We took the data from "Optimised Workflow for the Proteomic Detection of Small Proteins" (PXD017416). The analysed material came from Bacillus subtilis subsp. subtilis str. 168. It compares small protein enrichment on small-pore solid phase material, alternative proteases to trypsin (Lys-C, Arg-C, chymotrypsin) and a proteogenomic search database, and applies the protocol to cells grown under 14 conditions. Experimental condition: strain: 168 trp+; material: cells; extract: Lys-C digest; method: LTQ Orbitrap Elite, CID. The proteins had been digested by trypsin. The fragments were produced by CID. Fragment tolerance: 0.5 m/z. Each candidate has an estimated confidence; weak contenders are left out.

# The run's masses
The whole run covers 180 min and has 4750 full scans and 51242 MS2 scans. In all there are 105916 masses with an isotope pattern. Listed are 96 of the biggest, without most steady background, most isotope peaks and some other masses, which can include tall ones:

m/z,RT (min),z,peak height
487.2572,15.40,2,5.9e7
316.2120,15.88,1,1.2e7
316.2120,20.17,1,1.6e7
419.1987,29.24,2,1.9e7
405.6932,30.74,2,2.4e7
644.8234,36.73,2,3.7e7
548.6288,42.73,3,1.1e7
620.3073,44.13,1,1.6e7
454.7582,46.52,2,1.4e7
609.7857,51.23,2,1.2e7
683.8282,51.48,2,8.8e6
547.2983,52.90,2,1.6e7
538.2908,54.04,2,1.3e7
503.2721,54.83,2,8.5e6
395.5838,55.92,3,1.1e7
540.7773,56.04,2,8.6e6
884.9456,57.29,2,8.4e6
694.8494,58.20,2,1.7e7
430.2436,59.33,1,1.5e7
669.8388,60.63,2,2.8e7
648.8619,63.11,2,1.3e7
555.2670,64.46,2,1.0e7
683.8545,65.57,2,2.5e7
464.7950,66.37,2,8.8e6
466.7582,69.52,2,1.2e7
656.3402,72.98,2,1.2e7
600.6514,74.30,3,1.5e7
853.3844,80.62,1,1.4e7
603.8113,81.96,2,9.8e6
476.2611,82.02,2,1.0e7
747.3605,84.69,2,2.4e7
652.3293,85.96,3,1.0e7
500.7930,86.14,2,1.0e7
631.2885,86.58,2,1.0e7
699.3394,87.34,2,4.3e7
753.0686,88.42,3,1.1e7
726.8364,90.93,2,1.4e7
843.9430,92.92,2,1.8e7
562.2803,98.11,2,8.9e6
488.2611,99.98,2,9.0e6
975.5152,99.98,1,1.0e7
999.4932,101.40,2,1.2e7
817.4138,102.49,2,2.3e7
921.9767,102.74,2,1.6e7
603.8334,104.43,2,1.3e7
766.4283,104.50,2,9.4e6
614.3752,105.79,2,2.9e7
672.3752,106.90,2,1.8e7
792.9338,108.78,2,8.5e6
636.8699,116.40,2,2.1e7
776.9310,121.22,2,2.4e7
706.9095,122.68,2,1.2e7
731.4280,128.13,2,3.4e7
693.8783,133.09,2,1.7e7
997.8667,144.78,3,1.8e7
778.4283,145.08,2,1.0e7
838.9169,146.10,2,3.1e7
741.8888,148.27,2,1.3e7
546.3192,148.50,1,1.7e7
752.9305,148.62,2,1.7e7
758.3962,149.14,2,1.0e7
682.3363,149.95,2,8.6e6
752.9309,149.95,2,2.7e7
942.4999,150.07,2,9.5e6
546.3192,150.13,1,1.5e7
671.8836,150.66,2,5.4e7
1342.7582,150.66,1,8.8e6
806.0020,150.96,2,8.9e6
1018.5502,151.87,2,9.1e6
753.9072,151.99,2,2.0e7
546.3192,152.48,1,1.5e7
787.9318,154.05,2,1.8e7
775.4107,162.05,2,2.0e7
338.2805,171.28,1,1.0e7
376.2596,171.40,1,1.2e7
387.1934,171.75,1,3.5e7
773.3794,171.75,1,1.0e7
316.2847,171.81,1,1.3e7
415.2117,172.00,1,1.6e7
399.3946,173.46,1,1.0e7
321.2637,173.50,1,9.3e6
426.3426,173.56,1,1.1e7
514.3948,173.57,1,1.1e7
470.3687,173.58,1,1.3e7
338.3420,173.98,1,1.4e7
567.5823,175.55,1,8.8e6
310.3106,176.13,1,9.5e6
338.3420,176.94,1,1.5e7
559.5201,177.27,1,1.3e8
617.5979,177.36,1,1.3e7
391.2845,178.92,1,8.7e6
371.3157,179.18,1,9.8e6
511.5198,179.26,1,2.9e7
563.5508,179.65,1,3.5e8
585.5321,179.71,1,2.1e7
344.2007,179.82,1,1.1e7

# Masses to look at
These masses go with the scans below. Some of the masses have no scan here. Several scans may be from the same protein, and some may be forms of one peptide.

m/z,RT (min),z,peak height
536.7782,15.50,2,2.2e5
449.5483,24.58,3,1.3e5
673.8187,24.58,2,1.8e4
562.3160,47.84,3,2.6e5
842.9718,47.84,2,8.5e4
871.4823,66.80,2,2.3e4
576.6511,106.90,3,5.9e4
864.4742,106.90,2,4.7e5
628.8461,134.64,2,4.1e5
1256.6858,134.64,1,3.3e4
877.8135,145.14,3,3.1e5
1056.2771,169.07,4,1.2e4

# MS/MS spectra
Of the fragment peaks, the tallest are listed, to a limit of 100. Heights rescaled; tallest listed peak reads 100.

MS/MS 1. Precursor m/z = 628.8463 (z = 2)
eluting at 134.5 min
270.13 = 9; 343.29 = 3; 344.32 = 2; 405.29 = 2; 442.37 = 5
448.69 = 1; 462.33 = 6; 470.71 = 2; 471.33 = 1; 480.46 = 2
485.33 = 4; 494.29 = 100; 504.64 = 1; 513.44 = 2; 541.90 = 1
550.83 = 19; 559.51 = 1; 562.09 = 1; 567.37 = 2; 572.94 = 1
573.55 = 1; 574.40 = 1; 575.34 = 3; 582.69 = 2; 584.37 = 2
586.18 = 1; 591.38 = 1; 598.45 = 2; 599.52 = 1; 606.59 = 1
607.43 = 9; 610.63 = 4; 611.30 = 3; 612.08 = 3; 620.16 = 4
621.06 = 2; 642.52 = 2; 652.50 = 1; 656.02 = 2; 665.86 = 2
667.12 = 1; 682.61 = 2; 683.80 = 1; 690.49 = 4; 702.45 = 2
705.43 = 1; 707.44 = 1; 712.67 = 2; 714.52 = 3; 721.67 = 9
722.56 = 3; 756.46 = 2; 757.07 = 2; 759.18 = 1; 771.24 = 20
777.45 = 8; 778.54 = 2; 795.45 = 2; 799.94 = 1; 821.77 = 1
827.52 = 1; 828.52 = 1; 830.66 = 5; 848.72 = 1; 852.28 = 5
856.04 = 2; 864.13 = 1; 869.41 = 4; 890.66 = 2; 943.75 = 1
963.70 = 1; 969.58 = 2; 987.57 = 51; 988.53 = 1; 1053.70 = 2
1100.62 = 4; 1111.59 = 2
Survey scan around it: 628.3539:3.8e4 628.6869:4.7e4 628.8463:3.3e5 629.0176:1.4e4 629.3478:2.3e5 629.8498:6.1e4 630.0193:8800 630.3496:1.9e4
Labelled peaks: 405.29: y5, 575.34: y7, 690.49: y8, 890.66: y10, 987.57: y11, 494.29: y11^2+, 1100.62: y12, 550.83: y12^2+, 270.13: b2, 480.46: b4, 795.45: b7, 969.58: y11-H2O, 485.33: y11-H2O^2+, 988.53: y11 isotope
Proposed peptide: [Carbamyl]-LLPLSDLGSGGGK
Est. probability: 0.85

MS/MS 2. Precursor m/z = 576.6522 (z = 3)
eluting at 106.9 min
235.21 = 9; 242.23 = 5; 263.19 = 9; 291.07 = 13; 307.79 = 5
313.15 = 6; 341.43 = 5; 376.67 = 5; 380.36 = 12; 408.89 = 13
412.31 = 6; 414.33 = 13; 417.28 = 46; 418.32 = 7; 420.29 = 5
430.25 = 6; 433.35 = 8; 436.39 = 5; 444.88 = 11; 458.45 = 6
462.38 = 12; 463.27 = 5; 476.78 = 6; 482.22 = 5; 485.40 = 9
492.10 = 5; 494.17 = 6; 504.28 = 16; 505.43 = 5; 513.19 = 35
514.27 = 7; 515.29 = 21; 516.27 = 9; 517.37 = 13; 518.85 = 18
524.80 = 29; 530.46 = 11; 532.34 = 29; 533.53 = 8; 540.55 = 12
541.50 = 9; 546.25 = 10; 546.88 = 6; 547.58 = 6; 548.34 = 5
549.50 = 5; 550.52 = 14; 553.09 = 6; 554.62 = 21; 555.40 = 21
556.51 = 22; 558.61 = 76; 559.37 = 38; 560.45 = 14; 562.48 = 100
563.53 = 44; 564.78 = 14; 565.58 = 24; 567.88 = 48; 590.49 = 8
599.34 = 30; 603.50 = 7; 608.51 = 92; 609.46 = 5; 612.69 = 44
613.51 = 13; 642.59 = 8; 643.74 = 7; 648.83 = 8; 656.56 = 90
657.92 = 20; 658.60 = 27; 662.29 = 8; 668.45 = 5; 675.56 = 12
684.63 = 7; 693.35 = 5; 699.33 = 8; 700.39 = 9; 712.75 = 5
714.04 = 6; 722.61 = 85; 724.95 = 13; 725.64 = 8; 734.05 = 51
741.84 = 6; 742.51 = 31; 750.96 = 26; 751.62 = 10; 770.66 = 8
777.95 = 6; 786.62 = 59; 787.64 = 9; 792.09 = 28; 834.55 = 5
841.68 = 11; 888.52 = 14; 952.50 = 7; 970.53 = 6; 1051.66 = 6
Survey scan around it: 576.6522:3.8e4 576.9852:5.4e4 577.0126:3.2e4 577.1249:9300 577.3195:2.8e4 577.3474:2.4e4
Labelled peaks: 417.28: y4, 504.28: y5, 603.50: y6, 380.36: y7^2+, 408.89: y8^2+, 458.45: y9^2+, 515.29: y10^2+, 558.61: y11^2+, 608.51: y12^2+, 657.92: y13^2+, 722.61: y14^2+, 786.62: y15^2+, 524.80: y15^3+, 414.33: b3, 513.19: b4, 699.33: b6, 485.40: b9^2+, 612.69: b11^2+, 656.56: b12^2+, 418.32: y4 isotope, 505.43: y5 isotope, 514.27: b4 isotope
Proposed peptide: [Carbamyl]-IQEVVSNVGRVSGNVK
Est. probability: 0.90

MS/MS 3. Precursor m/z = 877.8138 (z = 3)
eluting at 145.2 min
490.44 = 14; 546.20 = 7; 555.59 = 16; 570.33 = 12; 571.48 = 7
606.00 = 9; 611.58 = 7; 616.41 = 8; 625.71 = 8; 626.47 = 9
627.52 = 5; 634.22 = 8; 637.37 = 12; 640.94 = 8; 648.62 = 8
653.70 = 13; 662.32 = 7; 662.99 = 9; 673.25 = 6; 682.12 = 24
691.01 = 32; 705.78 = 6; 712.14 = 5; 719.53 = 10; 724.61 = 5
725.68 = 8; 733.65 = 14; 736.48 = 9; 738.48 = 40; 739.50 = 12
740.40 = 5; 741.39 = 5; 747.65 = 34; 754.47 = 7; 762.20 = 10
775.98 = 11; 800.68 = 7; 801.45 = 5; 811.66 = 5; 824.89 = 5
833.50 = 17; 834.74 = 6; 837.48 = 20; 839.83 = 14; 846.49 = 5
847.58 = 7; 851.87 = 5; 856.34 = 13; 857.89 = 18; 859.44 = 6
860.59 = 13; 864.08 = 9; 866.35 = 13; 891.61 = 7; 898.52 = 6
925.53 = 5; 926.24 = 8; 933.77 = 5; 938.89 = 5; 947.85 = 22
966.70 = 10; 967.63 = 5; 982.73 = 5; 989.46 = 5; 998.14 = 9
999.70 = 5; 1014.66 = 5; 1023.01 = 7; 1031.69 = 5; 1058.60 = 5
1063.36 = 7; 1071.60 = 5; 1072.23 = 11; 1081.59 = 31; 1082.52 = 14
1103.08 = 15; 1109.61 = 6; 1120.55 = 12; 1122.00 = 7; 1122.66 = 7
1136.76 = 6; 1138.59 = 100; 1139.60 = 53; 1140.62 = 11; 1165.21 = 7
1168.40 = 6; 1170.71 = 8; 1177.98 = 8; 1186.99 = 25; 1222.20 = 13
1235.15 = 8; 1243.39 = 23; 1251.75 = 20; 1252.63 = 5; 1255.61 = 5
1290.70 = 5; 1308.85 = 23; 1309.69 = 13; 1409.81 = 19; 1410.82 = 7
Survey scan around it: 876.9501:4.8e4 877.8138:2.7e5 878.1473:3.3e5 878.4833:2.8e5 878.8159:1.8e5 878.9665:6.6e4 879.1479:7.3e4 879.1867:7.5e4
Labelled peaks: 490.44: y4, 637.37: y5, 738.48: y6, 837.48: y7, 966.70: y8, 1081.59: y9, 1138.59: y10, 1251.75: y11, 626.47: y11^2+, 1308.85: y12, 1409.81: y13, 762.20: y14^2+, 1031.69: y19^2+, 570.33: b4, 1109.61: b9, 555.59: b9^2+, 691.01: b12^2+, 747.65: b13^2+, 775.98: b14^2+, 833.50: b15^2+, 947.85: b17^2+, 998.14: b18^2+, 1071.60: b19^2+, 1186.99: b21^2+, 1243.39: b22^2+, 682.12: b12-H2O^2+, 739.50: y6 isotope, 967.63: y8 isotope, 1082.52: y9 isotope, 1139.60: y10 isotope, 1252.63: y11 isotope, 1309.69: y12 isotope, 1410.82: y13 isotope
Proposed peptide: [Carbamyl]-KREIPIISELTGLGDEVTFTEIK
Est. probability: 0.65
Lower-ranked matches: K[Carbamyl]REIPIISELTGLGDEVTFTEIK 0.15
Too few site-determining ions to place the modification firmly.

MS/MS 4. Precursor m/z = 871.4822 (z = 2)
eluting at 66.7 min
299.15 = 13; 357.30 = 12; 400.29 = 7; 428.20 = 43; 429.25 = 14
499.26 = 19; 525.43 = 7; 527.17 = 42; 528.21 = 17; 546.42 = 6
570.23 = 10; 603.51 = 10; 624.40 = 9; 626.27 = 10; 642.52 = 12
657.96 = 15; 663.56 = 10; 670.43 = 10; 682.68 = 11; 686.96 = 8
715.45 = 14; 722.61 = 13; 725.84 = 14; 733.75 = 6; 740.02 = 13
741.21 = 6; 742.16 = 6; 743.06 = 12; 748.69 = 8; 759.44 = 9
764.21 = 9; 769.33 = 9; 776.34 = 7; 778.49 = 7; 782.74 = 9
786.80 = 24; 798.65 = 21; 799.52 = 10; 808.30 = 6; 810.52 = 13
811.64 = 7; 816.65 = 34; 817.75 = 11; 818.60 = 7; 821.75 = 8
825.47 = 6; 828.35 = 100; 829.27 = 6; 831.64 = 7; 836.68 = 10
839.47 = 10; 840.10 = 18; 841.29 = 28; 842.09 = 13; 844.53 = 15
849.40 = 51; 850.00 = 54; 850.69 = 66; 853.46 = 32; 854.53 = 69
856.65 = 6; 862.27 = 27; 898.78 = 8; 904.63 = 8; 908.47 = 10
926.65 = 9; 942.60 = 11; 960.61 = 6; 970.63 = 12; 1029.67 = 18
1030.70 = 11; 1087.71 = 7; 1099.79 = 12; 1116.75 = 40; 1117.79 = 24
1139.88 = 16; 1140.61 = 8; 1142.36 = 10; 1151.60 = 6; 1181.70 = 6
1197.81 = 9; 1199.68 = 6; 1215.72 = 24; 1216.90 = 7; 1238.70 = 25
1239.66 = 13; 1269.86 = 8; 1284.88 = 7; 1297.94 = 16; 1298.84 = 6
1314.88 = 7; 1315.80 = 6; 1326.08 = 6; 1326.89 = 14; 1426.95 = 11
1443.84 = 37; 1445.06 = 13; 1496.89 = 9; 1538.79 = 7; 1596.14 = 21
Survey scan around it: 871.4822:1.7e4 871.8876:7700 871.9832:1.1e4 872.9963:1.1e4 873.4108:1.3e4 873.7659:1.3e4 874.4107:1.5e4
Against scan 2, the neutral mass is about 14.02 Da heavier. Shared peaks include scan 2's y6, y13^2+, y14^2+ and y15^2+. Shifted by that mass: that scan's b3 to 428.20, b4 to 527.17.
Labelled peaks: 603.51: y6, 759.44: y7, 816.65: y8, 1029.67: y10, 1116.75: y11, 1215.72: y12, 1314.88: y13, 657.96: y13^2+, 1443.84: y14, 722.61: y14^2+, 786.80: y15^2+, 299.15: b2, 428.20: b3, 527.17: b4, 626.27: b5, 926.65: b8, 1238.70: b11, 1496.89: b14, 1197.81: y12-H2O, 810.52: b7-NH3, 908.47: b8-H2O, 499.26: a4, 798.65: b15^2+ or y8-H2O, 429.25: b3 isotope, 528.21: b4 isotope, 811.64: b7-NH3 isotope, 817.75: y8 isotope, 1030.70: y10 isotope, 1117.79: y11 isotope, 1216.90: y12 isotope, 1239.66: b11 isotope, 1315.80: y13 isotope
Proposed peptide: [Carbamidomethyl]-IQEVVSNVGRVSGNVK
Est. probability: 0.85

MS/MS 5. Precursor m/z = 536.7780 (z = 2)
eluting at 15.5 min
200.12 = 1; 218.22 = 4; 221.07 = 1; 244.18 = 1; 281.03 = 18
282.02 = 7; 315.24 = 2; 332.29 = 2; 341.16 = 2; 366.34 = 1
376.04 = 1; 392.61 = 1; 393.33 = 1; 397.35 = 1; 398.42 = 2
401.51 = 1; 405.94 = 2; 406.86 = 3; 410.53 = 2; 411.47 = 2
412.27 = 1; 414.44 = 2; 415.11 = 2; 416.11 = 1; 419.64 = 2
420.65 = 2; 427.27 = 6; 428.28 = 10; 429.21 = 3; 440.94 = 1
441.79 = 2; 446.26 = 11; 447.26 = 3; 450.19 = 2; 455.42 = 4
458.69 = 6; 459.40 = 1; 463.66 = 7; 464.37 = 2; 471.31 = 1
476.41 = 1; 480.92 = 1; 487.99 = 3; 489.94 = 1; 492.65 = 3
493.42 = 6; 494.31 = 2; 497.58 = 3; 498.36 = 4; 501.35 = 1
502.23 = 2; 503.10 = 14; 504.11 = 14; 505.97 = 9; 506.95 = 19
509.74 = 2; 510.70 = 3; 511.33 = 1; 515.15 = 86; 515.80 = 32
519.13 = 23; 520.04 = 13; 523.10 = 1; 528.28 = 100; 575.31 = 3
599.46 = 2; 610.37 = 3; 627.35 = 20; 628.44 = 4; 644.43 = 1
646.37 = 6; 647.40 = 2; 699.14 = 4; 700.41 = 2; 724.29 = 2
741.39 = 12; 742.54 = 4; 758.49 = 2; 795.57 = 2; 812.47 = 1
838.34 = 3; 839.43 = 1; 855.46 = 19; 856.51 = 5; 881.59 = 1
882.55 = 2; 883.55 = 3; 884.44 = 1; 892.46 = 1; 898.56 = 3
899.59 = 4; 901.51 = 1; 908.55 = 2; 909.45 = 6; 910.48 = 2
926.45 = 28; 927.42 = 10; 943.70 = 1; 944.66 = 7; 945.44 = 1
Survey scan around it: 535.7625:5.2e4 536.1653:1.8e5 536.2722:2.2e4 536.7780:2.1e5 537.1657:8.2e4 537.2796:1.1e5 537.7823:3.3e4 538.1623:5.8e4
Labelled peaks: 218.22: y2, 332.29: y3, 446.26: y4, 575.31: y5, 646.37: y6, 427.27: b3, 498.36: b4, 627.35: b5, 741.39: b6, 855.46: b7, 926.45: b8, 610.37: b5-NH3, 838.34: b7-NH3, 909.45: b8-NH3, 428.28: y4-H2O or b7^2+, 447.26: y4 isotope, 628.44: b5 isotope, 647.40: y6 isotope, 742.54: b6 isotope, 839.43: b7-NH3 isotope, 856.51: b7 isotope, 910.48: b8-NH3 isotope, 927.42: b8 isotope
Proposed peptide: [Carbamyl]-LNRAENNAK
Est. probability: 0.90

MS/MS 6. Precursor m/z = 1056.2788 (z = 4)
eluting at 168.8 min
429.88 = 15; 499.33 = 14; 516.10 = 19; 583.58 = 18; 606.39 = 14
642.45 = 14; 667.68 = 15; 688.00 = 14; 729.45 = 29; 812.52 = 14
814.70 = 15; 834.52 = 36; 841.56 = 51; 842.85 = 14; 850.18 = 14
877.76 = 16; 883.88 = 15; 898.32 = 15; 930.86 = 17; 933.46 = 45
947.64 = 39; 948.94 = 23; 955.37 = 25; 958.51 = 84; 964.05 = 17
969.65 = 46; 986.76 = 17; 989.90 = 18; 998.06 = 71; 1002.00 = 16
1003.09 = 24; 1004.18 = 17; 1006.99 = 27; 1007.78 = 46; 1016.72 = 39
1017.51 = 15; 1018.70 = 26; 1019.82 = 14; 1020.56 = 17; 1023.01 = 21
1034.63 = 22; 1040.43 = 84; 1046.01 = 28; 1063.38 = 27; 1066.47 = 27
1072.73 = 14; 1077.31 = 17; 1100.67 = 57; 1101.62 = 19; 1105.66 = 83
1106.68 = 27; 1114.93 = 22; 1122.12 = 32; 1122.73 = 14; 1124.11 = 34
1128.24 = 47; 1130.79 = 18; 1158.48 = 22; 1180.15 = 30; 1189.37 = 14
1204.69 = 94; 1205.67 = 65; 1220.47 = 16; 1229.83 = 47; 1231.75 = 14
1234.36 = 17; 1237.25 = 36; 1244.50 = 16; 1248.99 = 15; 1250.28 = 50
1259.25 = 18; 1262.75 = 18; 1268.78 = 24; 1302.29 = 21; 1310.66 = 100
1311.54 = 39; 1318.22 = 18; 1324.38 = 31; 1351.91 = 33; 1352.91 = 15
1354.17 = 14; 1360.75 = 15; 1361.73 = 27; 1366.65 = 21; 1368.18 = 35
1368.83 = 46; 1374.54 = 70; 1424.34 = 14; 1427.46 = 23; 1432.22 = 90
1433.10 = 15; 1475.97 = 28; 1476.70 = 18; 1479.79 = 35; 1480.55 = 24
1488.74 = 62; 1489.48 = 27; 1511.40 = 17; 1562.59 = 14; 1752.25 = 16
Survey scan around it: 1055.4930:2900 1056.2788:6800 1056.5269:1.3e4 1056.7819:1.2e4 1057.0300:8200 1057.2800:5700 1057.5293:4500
Labelled peaks: 834.52: y7, 947.64: y8, 1018.70: y9, 1105.66: y10, 1204.69: y11, 1351.91: y12, 1114.93: y19^2+, 1374.54: y24^2+, 1128.24: y29^3+, 499.33: b4, 841.56: b7, 969.65: b8, 1100.67: b9, 1360.75: b11, 1475.97: b12, 998.06: b17^2+, 1427.46: b24-H2O^2+, 933.46: b16^2+ or y16^2+, 1310.66: b22^2+ or y22^2+, 1019.82: y9 isotope, 1101.62: b9 isotope, 1106.68: y10 isotope, 1205.67: y11 isotope, 1352.91: y12 isotope
Proposed peptide: [Carbamyl]-DLARQTIQMFIDGAFDELHLVYNHFVSAITQEVTEK
Est. probability: 0.55

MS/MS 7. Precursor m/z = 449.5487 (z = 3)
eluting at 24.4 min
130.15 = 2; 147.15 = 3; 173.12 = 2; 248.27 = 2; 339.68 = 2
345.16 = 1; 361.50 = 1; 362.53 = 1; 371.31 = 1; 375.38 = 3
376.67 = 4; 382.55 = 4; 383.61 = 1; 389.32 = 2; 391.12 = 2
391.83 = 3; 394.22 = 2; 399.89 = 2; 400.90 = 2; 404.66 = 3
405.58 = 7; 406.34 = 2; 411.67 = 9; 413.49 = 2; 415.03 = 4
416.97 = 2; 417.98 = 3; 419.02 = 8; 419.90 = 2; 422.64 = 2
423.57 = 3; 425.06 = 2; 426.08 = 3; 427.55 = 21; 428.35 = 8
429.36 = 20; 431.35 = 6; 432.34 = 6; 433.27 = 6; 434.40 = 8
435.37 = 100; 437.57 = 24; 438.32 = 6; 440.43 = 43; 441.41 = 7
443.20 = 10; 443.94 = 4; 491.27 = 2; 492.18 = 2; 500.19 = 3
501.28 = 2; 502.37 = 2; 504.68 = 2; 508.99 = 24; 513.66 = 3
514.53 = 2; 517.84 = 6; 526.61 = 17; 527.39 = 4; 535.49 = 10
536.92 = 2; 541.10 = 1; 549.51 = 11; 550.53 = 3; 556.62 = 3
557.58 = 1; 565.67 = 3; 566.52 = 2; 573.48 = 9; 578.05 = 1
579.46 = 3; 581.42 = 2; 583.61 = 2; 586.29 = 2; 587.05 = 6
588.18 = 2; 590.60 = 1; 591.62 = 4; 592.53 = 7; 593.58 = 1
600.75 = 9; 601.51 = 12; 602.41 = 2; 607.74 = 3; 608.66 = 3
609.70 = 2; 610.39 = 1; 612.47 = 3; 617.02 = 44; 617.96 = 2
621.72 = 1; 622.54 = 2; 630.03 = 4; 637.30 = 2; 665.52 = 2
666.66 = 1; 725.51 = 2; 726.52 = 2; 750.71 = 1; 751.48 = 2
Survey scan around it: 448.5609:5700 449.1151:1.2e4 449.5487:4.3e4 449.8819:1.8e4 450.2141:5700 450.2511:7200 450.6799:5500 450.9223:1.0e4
Labelled peaks: 147.15: y1, 581.42: y5, 440.43: y8^2+, 508.99: y9^2+, 573.48: y10^2+, 617.02: y11^2+, 411.67: y11^3+, 535.49: b10^2+, 600.75: b11^2+, 526.61: b10-H2O^2+ or b10-NH3^2+
Proposed peptide: [Carbamyl]-ASEHAARMTAMK
Est. probability: 0.85

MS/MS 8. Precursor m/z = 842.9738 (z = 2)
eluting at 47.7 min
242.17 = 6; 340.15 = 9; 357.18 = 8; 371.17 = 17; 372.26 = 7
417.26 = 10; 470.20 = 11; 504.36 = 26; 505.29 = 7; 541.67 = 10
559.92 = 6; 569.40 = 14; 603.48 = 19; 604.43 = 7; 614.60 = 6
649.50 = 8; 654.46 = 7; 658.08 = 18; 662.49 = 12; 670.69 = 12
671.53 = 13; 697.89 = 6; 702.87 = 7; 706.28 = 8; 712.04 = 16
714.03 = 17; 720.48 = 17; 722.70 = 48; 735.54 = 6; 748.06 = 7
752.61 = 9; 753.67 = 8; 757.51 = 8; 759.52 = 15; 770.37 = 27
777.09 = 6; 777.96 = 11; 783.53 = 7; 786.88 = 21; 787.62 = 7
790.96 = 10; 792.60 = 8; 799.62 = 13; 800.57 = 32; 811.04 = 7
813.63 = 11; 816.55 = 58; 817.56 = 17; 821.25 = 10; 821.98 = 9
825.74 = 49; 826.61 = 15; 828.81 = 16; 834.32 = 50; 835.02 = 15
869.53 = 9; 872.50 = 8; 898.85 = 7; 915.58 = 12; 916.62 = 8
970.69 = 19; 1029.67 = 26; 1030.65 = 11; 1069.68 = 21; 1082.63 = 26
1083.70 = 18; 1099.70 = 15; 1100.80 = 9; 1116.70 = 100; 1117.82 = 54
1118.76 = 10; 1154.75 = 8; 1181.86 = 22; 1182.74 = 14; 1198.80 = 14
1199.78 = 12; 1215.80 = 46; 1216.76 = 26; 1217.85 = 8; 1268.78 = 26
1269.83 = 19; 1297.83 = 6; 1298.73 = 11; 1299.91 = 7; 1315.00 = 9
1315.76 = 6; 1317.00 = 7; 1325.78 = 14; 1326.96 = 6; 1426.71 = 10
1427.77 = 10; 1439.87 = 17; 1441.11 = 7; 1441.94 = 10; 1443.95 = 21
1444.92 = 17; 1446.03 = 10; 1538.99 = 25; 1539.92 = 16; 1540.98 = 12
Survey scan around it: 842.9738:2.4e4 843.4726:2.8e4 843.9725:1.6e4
Compared with scan 4, this peptide measures about 57.02 Da lighter. The peaks in common include that scan's y7, y8, y10, y11, y12, y13^2+, y14 and y14^2+. Shifted by that mass: that scan's b2 to 242.17, b3 to 371.17, b4 to 470.20, b5 to 569.40, b8 to 869.53.
Labelled peaks: 417.26: y4, 504.36: y5, 603.48: y6, 759.52: y7, 816.55: y8, 915.58: y9, 1029.67: y10, 1116.70: y11, 1215.80: y12, 658.08: y13^2+, 1443.95: y14, 722.70: y14^2+, 242.17: b2, 371.17: b3, 470.20: b4, 569.40: b5, 869.53: b8, 1082.63: b10, 1181.86: b11, 1268.78: b12, 1325.78: b13, 1439.87: b14, 1538.99: b15, 1099.70: y11-NH3, 834.32: prec-H2O^2+, 505.29: y5 isotope, 604.43: y6 isotope, 817.56: y8 isotope, 916.62: y9 isotope, 1030.65: y10 isotope, 1083.70: b10 isotope, 1100.80: y11-NH3 isotope, 1117.82: y11 isotope, 1182.74: b11 isotope, 1216.76: y12 isotope, 1269.83: b12 isotope, 1326.96: b13 isotope, 1444.92: y14 isotope, 1539.92: b15 isotope
Proposed peptide: IQEVVSNVGRVSGNVK
Est. probability: 0.99

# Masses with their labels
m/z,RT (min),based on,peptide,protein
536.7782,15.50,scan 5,[Carbamyl]-LNRAENNAK,atpG
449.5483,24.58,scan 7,[Carbamyl]-ASEHAARMTAMK,atpG
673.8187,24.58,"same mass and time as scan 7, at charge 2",[Carbamyl]-ASEHAARMTAMK,atpG
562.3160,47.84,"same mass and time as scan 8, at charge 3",IQEVVSNVGRVSGNVK,atpG
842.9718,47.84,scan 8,IQEVVSNVGRVSGNVK,atpG
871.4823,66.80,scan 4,[Carbamidomethyl]-IQEVVSNVGRVSGNVK,atpG
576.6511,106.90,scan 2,[Carbamyl]-IQEVVSNVGRVSGNVK,atpG
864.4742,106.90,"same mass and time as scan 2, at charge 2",[Carbamyl]-IQEVVSNVGRVSGNVK,atpG
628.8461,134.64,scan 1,[Carbamyl]-LLPLSDLGSGGGK,atpG
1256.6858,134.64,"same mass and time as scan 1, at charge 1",[Carbamyl]-LLPLSDLGSGGGK,atpG
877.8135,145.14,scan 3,[Carbamyl]-KREIPIISELTGLGDEVTFTEIK (uncertain),"atpG, if the peptide is right"
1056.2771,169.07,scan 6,[Carbamyl]-DLARQTIQMFIDGAFDELHLVYNHFVSAITQEVTEK (uncertain),"atpG, if the peptide is right"

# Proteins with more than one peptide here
- Scans 1, 2, 4, 5, 7 and 8: 4 peptides of ATP synthase gamma chain (atpG, P37810). These scans cover residues 32-40, 49-64, 188-200 and 236-247 of its 287 residues. Scans 3 and 6 may belong here too.